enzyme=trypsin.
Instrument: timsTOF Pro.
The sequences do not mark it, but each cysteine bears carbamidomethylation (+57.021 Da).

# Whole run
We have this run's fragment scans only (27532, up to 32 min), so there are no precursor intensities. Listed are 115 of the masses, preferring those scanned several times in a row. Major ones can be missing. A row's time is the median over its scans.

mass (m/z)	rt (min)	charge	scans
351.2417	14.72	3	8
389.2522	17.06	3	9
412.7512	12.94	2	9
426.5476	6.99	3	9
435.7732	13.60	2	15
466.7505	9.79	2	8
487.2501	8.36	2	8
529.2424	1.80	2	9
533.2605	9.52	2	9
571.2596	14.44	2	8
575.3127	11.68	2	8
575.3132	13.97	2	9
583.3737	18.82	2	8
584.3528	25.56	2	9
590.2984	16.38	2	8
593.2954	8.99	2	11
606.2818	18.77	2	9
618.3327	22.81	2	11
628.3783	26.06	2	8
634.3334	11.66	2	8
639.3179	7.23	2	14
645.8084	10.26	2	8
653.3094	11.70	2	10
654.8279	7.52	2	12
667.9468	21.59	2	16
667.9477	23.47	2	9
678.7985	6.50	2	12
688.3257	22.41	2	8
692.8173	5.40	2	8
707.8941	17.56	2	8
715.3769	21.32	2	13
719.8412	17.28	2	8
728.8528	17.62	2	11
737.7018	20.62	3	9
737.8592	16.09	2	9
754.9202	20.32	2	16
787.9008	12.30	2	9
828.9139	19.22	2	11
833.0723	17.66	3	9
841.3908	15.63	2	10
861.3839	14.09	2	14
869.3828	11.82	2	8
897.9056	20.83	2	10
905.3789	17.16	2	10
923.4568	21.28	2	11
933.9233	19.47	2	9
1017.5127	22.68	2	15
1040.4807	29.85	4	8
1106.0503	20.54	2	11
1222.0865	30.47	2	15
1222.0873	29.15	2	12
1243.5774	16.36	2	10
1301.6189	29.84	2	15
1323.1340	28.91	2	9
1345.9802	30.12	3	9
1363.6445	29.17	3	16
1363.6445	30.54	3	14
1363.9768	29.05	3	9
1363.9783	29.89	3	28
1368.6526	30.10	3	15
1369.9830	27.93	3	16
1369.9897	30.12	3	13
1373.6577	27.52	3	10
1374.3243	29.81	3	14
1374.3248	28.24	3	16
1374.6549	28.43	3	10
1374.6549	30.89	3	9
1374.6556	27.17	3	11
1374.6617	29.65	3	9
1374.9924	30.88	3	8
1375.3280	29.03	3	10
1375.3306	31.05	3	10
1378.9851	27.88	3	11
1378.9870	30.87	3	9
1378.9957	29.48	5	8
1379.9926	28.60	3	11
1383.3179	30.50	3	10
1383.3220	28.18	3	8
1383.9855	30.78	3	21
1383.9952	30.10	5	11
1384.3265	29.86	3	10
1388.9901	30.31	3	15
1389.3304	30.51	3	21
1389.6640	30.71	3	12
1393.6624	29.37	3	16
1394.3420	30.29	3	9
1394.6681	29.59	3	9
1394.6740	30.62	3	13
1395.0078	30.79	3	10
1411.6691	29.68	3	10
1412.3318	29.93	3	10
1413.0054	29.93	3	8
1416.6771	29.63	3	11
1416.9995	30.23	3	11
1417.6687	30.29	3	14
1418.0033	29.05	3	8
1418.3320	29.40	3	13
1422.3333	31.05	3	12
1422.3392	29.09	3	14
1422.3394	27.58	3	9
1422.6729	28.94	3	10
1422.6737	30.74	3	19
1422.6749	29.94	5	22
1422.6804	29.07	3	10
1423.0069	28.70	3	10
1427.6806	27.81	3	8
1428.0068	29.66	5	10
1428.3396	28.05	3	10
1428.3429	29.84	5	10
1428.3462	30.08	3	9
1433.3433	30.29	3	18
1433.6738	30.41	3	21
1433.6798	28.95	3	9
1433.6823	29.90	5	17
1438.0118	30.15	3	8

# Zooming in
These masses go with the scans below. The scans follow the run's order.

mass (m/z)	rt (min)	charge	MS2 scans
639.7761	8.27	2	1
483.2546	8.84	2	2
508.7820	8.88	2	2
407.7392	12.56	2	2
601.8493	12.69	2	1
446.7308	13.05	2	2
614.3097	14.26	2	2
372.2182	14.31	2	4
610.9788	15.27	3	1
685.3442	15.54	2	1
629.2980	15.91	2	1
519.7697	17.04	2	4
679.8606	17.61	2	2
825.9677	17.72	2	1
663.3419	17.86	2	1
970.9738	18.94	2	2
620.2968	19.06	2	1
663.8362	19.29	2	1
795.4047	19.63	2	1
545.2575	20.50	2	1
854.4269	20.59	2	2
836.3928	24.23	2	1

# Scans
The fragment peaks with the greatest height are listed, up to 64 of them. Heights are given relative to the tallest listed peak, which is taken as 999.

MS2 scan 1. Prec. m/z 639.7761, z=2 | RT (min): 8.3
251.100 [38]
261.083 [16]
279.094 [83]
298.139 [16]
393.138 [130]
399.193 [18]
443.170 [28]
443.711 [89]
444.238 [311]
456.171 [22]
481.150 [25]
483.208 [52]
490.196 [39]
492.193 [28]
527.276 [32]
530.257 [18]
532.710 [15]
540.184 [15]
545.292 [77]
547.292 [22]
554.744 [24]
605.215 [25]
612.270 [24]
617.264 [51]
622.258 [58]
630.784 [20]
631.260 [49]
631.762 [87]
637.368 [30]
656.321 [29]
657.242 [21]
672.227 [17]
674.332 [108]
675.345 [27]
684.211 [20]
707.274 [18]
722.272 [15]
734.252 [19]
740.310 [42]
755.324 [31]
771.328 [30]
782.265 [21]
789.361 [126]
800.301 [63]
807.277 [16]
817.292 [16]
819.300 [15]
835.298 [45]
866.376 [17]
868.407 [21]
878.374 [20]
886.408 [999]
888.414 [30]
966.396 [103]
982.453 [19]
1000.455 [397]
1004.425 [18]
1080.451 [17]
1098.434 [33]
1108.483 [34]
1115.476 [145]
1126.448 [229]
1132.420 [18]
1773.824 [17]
What each peak is:
251.100	a_2
261.083	b_2-18
279.094	b_2
298.139	int PAE
393.138	b_3
443.711	y_8^2
444.238	y_4
456.171	int NPDE
490.196	b_4
527.276	y_5-18
545.292	y_5
605.215	b_5
630.784	prec-18^2
631.260	prec-17^2
656.321	y_6-18
674.332	y_6
734.252	b_6
789.361	y_7
817.292	b_7-18
835.298	b_7
868.407	y_8-18
886.408	y_8
982.453	y_9-18
1000.455	y_9
1098.434	y_10-17
1115.476	y_10
1132.420	b_10
Possible identities:
* YDNPDETPAEK, 99%

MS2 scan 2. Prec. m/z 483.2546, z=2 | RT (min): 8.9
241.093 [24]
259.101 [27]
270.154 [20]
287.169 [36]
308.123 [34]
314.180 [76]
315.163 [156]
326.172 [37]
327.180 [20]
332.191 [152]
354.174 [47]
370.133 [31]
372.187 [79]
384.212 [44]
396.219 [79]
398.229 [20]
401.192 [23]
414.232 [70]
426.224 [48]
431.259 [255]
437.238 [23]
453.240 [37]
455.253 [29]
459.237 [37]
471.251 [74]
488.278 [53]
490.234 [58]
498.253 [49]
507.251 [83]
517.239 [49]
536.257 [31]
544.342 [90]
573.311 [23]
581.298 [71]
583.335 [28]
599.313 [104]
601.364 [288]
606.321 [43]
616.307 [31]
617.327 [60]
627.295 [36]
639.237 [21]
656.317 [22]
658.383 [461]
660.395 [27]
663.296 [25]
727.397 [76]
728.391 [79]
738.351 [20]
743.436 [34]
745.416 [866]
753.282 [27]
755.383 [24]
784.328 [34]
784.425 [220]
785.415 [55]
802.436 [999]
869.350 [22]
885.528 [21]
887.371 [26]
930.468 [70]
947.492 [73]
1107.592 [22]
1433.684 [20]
What each peak is:
259.101	int GSGG
308.123	b_3
314.180	y_3-18
315.163	y_3-17
332.191	y_3
414.232	y_4-17
431.259	y_4
517.239	b_6-18
544.342	y_5
601.364	y_6
616.307	b_7-18
658.383	y_7
728.391	y_8-17
745.416	y_8
784.425	y_9-18
785.415	y_9-17
802.436	y_9
Possible identities:
* YGSGGLVQGK, 99%

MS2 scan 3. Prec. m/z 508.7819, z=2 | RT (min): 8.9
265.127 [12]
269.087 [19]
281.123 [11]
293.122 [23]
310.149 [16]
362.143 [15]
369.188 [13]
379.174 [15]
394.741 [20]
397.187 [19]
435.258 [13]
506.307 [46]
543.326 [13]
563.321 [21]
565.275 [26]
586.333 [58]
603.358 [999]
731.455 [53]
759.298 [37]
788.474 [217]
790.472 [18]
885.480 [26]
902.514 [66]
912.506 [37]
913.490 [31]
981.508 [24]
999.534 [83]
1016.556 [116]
What each peak is:
269.087	b_3-17
394.741	y_7^2
506.307	y_4
565.275	b_6-17
586.333	y_5-17
603.358	y_5
731.455	y_6
788.474	y_7
902.514	y_8
1016.556	prec
Possible identities:
* NNGKPALFR, 99%

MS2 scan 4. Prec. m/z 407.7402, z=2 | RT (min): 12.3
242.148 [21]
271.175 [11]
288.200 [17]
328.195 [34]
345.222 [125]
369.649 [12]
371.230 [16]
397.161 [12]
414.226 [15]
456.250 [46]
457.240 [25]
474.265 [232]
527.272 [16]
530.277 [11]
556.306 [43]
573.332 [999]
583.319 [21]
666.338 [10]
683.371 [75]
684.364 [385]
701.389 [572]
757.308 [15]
What each peak is:
242.148	b_2
271.175	y_2-17
288.200	y_2
328.195	y_3-17
345.222	y_3
456.250	y_4-18
457.240	y_4-17
474.265	y_4
556.306	y_5-17
573.332	y_5
684.364	y_6-17
701.389	y_6
Possible identities:
* IQVEGLR, 99%

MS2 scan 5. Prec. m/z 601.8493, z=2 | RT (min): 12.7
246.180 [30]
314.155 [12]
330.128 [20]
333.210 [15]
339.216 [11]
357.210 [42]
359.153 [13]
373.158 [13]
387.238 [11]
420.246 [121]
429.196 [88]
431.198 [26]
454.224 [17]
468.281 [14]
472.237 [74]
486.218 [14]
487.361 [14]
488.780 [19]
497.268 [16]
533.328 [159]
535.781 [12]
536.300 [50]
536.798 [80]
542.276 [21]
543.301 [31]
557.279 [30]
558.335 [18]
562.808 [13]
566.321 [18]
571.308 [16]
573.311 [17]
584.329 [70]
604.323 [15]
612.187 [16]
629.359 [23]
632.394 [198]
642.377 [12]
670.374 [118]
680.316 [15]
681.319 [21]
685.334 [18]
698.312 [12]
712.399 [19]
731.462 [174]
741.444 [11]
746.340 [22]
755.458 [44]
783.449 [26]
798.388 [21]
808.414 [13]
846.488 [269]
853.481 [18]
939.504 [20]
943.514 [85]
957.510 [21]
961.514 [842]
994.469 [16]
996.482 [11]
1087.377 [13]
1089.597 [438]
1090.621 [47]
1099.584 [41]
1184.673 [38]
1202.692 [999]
What each peak is:
246.180	y_2
330.128	int DDV
333.210	y_3
357.210	b_3
359.153	int KDD
420.246	y_4
429.196	int DDVV
454.224	b_4-18
472.237	b_4
533.328	y_5
536.300	y_10-18^2
536.798	y_10-17^2
571.308	b_5
632.394	y_6
642.377	a_6
670.374	b_6
731.462	y_7
755.458	a_7
783.449	b_7
846.488	y_8
939.504	b_9-18
943.514	y_9-18
957.510	b_9
961.514	y_9
1089.597	y_10
1202.692	prec
Possible identities:
* LKDDVVISSVK, 99%

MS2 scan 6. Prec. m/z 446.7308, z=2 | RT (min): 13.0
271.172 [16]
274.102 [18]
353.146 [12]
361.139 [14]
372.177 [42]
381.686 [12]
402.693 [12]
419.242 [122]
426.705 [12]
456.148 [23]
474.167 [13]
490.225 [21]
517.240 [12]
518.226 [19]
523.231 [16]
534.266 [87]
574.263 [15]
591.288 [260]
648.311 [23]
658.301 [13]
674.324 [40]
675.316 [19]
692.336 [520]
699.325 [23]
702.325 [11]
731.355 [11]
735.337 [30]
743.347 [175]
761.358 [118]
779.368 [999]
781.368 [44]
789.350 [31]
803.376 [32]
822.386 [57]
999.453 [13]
What each peak is:
271.172	y_2-17
274.102	int TGD
419.242	y_3
517.240	y_4-17
534.266	y_4
574.263	y_5-17
591.288	y_5
674.324	y_6-18
675.316	y_6-17
692.336	y_6
761.358	y_7-18
779.368	y_7
Possible identities:
* ISTGDMLR, 99%

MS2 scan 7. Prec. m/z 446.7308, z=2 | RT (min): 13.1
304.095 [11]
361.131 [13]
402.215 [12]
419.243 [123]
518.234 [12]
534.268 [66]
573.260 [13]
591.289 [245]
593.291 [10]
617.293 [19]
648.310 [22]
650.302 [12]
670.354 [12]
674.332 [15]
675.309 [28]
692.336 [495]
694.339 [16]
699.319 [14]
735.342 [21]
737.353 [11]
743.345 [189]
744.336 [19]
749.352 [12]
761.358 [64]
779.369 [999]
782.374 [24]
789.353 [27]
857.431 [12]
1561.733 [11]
Same precursor as scan 6 and at about the same time. Recurring here: that scan's y_3, y_4, y_5, y_6 and y_7.
What each peak is:
304.095	int GDM
361.131	int STGD
402.215	y_3-17
419.243	y_3
534.268	y_4
591.289	y_5
674.332	y_6-18
675.309	y_6-17
692.336	y_6
761.358	y_7-18
779.369	y_7
Possible identities:
* ISTGDMLR, 99%

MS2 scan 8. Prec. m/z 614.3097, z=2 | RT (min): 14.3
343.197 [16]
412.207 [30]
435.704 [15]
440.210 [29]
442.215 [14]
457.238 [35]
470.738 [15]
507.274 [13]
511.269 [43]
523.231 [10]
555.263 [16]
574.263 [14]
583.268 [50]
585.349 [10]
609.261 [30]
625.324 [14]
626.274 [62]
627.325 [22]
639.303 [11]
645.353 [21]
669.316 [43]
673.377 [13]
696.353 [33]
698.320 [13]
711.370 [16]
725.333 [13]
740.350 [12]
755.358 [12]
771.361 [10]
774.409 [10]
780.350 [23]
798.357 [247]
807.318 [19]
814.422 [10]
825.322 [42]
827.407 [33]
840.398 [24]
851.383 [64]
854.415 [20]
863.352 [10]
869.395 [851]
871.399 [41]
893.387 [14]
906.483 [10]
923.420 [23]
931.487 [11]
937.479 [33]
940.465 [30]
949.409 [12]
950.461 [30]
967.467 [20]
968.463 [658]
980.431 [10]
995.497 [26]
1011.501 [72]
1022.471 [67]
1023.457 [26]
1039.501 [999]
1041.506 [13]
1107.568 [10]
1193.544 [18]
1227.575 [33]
What each peak is:
343.197	b_3
440.210	b_4-17
457.238	b_4
583.268	int PDEAVA
669.316	b_6
780.350	b_7-18
798.357	b_7
851.383	b_8-18
869.395	b_8
940.465	a_9
950.461	b_9-18
967.467	y_10-17
968.463	b_9
1011.501	a_10
1022.471	b_10-17
1039.501	b_10
Possible identities:
* KDVNPDEAVAIG, 99%

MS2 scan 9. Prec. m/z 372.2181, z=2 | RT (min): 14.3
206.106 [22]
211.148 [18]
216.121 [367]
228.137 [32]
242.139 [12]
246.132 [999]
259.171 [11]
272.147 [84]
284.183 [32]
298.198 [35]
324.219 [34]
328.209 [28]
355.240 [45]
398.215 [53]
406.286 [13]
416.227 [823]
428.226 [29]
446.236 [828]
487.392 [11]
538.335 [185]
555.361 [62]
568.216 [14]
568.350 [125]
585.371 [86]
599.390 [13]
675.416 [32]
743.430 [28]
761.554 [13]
What each peak is: -
Possible identities: none found

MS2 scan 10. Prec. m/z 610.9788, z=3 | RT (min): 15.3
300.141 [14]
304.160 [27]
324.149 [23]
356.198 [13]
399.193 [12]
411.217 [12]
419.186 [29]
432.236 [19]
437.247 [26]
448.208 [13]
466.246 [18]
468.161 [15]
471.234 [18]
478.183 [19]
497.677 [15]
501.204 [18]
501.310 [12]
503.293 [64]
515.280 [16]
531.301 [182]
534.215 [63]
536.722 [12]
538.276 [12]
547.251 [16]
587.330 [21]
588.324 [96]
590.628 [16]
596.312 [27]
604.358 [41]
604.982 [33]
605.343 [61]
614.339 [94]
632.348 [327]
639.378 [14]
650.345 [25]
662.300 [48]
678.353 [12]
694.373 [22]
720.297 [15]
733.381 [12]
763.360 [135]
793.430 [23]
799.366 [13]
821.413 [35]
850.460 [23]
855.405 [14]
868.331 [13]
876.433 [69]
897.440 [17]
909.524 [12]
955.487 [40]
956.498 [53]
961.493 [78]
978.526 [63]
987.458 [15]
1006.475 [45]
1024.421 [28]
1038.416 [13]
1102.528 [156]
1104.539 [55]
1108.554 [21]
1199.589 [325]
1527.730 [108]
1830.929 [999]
What each peak is:
304.160	y_2
356.198	b_7-18^2
419.186	y_3
432.236	b_4
531.301	b_5
534.215	y_4
604.982	prec-18^3
614.339	b_6-18
632.348	b_6
662.300	y_5
763.360	y_6
876.433	y_7
955.487	b_9
987.458	y_8-18
1102.528	y_9
1199.589	y_10
1830.929	prec
Possible identities:
* RGFAVTPPELTKDDER, 99%

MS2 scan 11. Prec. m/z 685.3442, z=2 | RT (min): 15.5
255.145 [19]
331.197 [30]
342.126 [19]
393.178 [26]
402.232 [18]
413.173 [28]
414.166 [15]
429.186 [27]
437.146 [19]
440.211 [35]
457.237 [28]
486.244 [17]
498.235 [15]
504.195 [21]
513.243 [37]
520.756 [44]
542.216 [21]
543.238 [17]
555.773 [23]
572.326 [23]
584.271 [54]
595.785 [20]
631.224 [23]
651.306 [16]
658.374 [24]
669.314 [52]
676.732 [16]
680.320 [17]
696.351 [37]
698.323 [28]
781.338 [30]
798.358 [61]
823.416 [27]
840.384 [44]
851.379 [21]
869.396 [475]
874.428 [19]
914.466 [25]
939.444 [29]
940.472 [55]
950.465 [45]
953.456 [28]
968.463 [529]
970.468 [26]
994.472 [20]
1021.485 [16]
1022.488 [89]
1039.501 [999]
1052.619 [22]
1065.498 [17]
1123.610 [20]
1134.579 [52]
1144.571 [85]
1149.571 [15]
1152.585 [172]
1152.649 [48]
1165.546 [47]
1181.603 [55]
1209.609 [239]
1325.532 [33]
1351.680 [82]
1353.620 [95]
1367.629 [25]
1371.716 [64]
Relative to scan 8, this peptide measures about 142.07 Da heavier. Shared peaks include scan 8's b_4, b_6, b_7, b_8, b_9 and b_10.
What each peak is:
331.197	y_4
342.126	int PDE
402.232	y_5
440.211	b_4-17
457.237	b_4
651.306	b_6-18
669.314	b_6
781.338	b_7-17
798.358	b_7
851.379	b_8-18
869.396	b_8
940.472	a_9
968.463	b_9
1021.485	b_10-18
1039.501	b_10
1134.579	b_11-18
1152.585	b_11
1181.603	a_12
1209.609	b_12
Possible identities:
* KDVNPDEAVAIGAA, 99%

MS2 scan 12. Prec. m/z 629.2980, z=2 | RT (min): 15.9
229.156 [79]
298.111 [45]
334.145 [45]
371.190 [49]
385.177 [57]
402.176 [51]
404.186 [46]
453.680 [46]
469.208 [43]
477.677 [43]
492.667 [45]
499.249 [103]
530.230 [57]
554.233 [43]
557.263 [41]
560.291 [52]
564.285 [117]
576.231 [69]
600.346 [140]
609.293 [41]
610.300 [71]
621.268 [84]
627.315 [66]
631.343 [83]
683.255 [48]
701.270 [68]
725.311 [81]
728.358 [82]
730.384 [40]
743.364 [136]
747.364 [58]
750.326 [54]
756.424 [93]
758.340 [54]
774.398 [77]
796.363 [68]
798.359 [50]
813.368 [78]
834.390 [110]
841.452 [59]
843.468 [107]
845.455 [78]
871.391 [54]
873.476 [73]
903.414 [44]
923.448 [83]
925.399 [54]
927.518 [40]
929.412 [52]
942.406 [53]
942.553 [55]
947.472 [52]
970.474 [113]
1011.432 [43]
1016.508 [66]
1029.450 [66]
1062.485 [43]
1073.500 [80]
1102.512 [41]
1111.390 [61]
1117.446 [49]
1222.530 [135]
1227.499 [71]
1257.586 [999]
What each peak is:
229.156	y_2
371.190	b_3
499.249	b_4
609.293	b_5-18
627.315	b_5
725.311	b_6-17
796.363	b_7-17
813.368	b_7
925.399	b_8-17
942.406	b_8
1011.432	b_9-18
1029.450	b_9
1257.586	prec
Possible identities:
* ELQQQDAESPL, 99%

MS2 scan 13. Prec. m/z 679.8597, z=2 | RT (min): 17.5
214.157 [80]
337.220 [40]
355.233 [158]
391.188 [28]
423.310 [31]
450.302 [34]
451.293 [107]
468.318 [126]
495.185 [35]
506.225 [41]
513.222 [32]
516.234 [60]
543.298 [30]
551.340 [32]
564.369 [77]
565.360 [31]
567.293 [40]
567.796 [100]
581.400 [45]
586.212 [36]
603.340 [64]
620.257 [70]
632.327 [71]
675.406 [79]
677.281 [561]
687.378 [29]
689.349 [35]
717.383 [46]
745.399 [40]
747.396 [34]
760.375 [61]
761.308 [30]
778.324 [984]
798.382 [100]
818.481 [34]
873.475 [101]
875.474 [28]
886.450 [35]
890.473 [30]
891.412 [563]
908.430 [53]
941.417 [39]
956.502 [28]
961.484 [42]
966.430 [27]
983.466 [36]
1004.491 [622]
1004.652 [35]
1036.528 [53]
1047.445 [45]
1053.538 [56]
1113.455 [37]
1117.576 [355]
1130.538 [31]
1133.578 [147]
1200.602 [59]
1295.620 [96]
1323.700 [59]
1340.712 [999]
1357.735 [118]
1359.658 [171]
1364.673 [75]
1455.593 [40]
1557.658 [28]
What each peak is:
214.157	a_2
337.220	b_3-18
355.233	b_3
391.188	y_3
450.302	b_4-18
451.293	b_4-17
468.318	b_4
506.225	y_4
564.369	b_5-17
581.400	b_5
620.257	y_5
677.281	y_6
761.308	y_7-17
778.324	y_7
891.412	y_8
1004.491	y_9
1117.576	y_10
Possible identities:
* QIILLTGNDSER, 99%

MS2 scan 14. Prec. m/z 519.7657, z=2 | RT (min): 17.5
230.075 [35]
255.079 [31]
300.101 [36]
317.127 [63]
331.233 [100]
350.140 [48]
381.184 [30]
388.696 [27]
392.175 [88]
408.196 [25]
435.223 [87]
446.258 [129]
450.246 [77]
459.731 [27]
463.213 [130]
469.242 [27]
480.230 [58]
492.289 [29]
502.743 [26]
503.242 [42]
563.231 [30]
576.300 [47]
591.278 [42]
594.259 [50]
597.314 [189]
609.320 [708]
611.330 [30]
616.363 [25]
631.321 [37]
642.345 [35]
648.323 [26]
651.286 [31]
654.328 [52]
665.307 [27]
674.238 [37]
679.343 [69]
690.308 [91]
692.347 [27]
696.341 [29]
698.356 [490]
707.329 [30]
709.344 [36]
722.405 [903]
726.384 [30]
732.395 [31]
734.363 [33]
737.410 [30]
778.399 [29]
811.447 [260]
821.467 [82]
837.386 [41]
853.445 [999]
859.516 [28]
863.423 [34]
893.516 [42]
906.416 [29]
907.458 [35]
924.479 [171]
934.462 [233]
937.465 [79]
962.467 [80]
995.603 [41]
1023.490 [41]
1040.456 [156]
What each peak is:
300.101	b_3-17
317.127	b_3
331.233	y_3
408.196	int MLY
446.258	y_4
463.213	int LYDA
609.320	y_5
722.405	y_6
853.445	y_7
907.458	y_8-17
924.479	y_8
Possible identities:
* NAMLYDALK, 99%

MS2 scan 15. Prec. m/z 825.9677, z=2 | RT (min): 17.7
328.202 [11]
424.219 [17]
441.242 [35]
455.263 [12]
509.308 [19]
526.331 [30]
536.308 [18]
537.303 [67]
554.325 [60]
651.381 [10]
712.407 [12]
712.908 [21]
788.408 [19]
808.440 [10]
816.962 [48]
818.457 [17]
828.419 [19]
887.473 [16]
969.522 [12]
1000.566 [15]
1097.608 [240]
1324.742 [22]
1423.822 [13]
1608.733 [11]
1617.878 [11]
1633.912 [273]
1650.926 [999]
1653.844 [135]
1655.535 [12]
What each peak is:
424.219	b_4-17
441.242	b_4
526.331	a_5
537.303	b_5-17
554.325	b_5
651.381	b_6
712.407	y_12^2
788.408	y_6
816.962	prec-18^2
887.473	y_7
1000.566	y_8
1097.608	y_9
1324.742	y_11
1423.822	y_12
1650.926	prec
Possible identities:
* QVVNLPLVERPVCK, 99%

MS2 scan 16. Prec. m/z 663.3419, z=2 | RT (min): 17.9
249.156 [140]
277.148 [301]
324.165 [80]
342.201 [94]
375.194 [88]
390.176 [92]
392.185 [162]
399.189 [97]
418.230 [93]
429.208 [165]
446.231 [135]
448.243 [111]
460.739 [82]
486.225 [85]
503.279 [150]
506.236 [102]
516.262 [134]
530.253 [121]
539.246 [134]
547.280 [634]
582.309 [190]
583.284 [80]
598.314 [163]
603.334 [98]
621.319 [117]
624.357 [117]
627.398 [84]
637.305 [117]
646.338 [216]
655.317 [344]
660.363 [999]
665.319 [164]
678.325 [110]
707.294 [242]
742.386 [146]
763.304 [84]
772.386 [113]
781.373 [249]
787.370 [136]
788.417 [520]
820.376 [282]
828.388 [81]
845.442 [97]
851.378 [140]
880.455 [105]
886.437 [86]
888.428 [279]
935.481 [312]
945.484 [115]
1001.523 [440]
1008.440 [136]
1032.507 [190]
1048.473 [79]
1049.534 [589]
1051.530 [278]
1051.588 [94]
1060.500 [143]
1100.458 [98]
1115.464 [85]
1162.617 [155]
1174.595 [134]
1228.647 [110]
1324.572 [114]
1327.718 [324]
What each peak is:
249.156	a_2
277.148	b_2
390.176	int NFQ
429.208	y_4-17
446.231	y_4
516.262	y_9-18^2
530.253	y_5-17
547.280	y_5
660.363	y_6
788.417	y_7
880.455	b_7
935.481	y_8
1032.507	y_9-17
1049.534	y_9
1162.617	y_10
Possible identities:
* YLNFQLTQNGK, 99%

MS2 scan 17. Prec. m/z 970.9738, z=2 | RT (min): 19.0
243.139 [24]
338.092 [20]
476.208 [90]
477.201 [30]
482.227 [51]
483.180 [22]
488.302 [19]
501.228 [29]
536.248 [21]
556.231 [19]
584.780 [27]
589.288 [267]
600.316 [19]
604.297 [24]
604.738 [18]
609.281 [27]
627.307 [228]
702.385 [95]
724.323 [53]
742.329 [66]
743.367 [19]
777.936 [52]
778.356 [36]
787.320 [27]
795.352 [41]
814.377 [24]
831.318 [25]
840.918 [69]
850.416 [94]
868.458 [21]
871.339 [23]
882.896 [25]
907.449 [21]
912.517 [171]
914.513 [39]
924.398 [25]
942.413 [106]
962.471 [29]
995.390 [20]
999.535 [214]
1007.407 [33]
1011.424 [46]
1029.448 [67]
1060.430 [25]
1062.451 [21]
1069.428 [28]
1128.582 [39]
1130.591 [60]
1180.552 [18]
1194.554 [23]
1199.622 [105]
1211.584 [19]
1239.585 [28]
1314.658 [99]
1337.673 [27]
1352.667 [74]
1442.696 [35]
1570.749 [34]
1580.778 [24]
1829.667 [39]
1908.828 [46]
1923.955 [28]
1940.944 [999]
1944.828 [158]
Compared with scan 12, this peptide measures about 683.35 Da heavier. Recurring here: that scan's b_5, b_8 and b_9. Shifted by that mass: that scan's y_2 to 912.517 (y_8 here).
What each peak is:
476.208	y_4
482.227	b_4-17
589.288	y_5
600.316	y_11^2
627.307	b_5
702.385	y_6
724.323	b_6-18
742.329	b_6
795.352	b_7-18
840.918	y_15-18^2
912.517	y_8
924.398	b_8-18
942.413	b_8
962.471	prec-17^2
999.535	y_9
1011.424	b_9-18
1029.448	b_9
1128.582	y_10
1199.622	y_11
1211.584	a_11
1239.585	b_11
1314.658	y_12
1352.667	b_12
1442.696	y_13
1570.749	y_14
1580.778	b_14
1940.944	prec
Possible identities:
* ELQQQDAESPLIIDEGR, 99%

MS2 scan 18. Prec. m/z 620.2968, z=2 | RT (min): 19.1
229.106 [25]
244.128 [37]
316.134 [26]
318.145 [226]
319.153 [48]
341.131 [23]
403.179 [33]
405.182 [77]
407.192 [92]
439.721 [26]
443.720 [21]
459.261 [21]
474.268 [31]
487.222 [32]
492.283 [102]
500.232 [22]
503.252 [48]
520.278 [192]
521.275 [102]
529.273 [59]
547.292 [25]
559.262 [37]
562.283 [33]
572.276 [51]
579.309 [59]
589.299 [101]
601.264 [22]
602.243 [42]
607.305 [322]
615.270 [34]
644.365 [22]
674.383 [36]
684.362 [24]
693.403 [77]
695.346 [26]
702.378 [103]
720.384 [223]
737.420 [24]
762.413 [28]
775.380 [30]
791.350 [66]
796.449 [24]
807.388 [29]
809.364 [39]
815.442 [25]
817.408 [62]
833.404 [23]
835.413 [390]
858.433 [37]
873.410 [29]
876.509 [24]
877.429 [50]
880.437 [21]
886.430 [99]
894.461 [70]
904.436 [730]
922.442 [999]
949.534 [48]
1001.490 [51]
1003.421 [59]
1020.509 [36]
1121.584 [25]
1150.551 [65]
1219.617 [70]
What each peak is:
244.128	b_2
318.145	y_3
403.179	int SIDS
405.182	y_4
407.192	b_3
492.283	a_4
503.252	b_4-17
520.278	b_4
579.309	a_5
589.299	b_5-18
607.305	b_5
615.270	y_6-18
702.378	b_6-18
720.384	b_6
817.408	b_7-18
833.404	y_8
835.413	b_7
904.436	b_8-18
922.442	b_8
1001.490	b_9-18
1150.551	b_10
Possible identities:
* KDYISIDSPMA, 99%

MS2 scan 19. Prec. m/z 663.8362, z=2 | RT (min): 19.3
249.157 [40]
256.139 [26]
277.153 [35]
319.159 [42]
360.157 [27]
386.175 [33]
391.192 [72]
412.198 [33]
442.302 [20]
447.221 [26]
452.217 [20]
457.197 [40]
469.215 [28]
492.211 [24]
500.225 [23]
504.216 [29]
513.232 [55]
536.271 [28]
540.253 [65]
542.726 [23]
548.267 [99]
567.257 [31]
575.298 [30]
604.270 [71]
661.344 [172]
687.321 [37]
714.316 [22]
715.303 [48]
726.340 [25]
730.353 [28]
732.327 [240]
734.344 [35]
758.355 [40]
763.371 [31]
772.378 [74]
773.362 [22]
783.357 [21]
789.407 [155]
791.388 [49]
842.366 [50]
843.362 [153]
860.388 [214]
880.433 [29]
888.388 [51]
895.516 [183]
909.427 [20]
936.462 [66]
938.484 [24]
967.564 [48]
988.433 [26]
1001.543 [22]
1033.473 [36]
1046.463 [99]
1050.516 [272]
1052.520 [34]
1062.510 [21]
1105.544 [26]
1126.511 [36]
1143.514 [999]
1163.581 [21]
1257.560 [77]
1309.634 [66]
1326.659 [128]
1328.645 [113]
Compared with scan 16, this peptide measures about 0.99 Da heavier. Shared peaks include that scan's b_2. Shifted by that mass: scan 16's y_4 to 447.221, y_5 to 548.267, y_6 to 661.344, y_7 to 789.407, y_8 to 936.462.
What each peak is:
249.157	a_2
277.153	b_2
319.159	y_3
391.192	b_3
447.221	y_4
548.267	y_5
661.344	y_6
772.378	y_7-17
789.407	y_7
936.462	y_8
1033.473	y_9-17
1050.516	y_9
1105.544	b_9-18
1163.581	y_10
1326.659	prec
Possible identities:
* YLNFQLTQN[+0.9840]GK, 95%

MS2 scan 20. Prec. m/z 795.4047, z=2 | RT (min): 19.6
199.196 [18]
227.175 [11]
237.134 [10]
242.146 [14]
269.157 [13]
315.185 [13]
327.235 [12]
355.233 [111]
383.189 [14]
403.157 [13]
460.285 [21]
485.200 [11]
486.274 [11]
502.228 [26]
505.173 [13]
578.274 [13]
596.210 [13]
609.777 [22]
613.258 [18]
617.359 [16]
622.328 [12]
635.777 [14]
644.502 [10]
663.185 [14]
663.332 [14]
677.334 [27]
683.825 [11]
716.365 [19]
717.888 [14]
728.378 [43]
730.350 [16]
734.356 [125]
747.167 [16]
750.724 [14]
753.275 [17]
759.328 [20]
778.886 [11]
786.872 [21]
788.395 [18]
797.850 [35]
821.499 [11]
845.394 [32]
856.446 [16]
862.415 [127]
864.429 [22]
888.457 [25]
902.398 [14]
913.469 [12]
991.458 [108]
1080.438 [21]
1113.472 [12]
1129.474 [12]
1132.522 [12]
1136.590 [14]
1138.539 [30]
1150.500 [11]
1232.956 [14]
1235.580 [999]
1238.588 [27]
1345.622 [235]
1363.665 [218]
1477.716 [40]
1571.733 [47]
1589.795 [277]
What each peak is:
227.175	b_2
327.235	a_3
355.233	b_3
460.285	y_4
502.228	int QPFE
609.777	y_11-17^2
677.334	y_6
730.350	y_13-17^2
734.356	y_7
845.394	y_8-17
856.446	b_7
862.415	y_8
913.469	b_8
991.458	y_9
1138.539	y_10
1235.580	y_11
1345.622	y_12-18
1589.795	prec
Possible identities:
* LLQPFEQGGCALTR, 99%

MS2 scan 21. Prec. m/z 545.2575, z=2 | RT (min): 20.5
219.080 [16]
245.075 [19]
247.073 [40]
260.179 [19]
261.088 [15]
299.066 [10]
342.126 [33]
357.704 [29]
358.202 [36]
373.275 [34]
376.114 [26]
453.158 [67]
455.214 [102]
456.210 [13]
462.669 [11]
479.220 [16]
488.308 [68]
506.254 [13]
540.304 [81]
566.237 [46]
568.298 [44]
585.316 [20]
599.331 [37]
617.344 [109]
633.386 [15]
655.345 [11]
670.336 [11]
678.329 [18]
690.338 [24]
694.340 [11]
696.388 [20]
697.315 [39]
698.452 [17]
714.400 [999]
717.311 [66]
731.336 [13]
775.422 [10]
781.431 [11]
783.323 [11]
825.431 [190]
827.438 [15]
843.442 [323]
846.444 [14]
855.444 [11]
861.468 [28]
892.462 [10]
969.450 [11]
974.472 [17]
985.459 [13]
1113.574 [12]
What each peak is:
219.080	a_2
245.075	int ED
247.073	b_2
261.088	int ME
342.126	int PED
357.704	y_6^2
373.275	y_3
376.114	b_3
455.214	int PEDL
488.308	y_4
568.298	int PEDLL
599.331	y_5-18
617.344	y_5
696.388	y_6-18
714.400	y_6
825.431	y_7-18
843.442	y_7
974.472	y_8
Possible identities:
* DMEPEDLLK, 99%

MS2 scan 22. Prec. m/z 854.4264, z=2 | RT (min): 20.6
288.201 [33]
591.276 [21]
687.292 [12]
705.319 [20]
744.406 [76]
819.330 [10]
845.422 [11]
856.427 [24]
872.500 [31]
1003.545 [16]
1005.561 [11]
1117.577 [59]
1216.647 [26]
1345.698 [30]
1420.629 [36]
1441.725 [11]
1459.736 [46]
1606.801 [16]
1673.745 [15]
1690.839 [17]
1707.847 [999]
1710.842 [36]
What each peak is:
288.201	y_2
591.276	b_5
705.319	b_6
744.406	y_6
819.330	b_7-17
845.422	prec-18^2
872.500	y_7
1003.545	y_8
1117.577	y_9
1216.647	y_10
1345.698	y_11
1441.725	y_12-18
1459.736	y_12
1606.801	y_13
1707.847	prec
Possible identities:
* TFNEVNMKPIMDLR, 99%

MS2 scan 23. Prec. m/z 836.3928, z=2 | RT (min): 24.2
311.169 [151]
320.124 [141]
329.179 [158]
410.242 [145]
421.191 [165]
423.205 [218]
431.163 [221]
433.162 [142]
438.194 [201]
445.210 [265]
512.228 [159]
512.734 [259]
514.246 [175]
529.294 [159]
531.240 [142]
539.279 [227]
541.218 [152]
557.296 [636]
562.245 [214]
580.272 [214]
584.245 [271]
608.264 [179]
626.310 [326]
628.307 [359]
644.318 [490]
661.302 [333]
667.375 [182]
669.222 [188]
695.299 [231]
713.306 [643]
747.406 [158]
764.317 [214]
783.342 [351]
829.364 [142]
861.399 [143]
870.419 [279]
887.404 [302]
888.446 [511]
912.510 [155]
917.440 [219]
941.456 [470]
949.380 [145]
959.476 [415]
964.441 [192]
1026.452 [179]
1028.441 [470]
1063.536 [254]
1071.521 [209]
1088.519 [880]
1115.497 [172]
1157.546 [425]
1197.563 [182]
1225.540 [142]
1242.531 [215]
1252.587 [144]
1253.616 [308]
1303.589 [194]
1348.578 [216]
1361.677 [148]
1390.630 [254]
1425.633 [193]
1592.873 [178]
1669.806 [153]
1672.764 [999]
What each peak is:
311.169	b_3-18
329.179	b_3
410.242	b_4-18
421.191	y_4
529.294	a_5
539.279	b_5-18
557.296	b_5
584.245	y_5
608.264	int PFAEY
626.310	b_6-18
644.318	b_6
695.299	y_6-18
713.306	y_6
870.419	b_8-18
888.446	b_8
941.456	b_9-18
959.476	b_9
1028.441	y_9
1088.519	b_10
1115.497	y_10
1425.633	b_13
Possible identities:
* INTVESPFAEYSSLD, 90%

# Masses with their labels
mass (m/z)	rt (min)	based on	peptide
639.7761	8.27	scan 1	YDNPDETPAEK
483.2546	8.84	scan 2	YGSGGLVQGK
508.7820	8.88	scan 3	NNGKPALFR
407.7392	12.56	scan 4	IQVEGLR
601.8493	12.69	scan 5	LKDDVVISSVK
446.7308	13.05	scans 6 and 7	ISTGDMLR
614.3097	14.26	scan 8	KDVNPDEAVAIG
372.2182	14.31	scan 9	not assigned
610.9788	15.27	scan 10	RGFAVTPPELTKDDER
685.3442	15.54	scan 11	KDVNPDEAVAIGAA
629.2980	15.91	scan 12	ELQQQDAESPL
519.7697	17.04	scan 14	NAMLYDALK
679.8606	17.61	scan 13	QIILLTGNDSER
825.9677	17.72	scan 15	QVVNLPLVERPVCK
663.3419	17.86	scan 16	YLNFQLTQNGK
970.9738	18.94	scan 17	ELQQQDAESPLIIDEGR
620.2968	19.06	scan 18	KDYISIDSPMA
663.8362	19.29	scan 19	YLNFQLTQN[+0.9840]GK
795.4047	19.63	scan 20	LLQPFEQGGCALTR
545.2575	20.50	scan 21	DMEPEDLLK
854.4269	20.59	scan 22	TFNEVNMKPIMDLR
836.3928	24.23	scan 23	INTVESPFAEYSSLD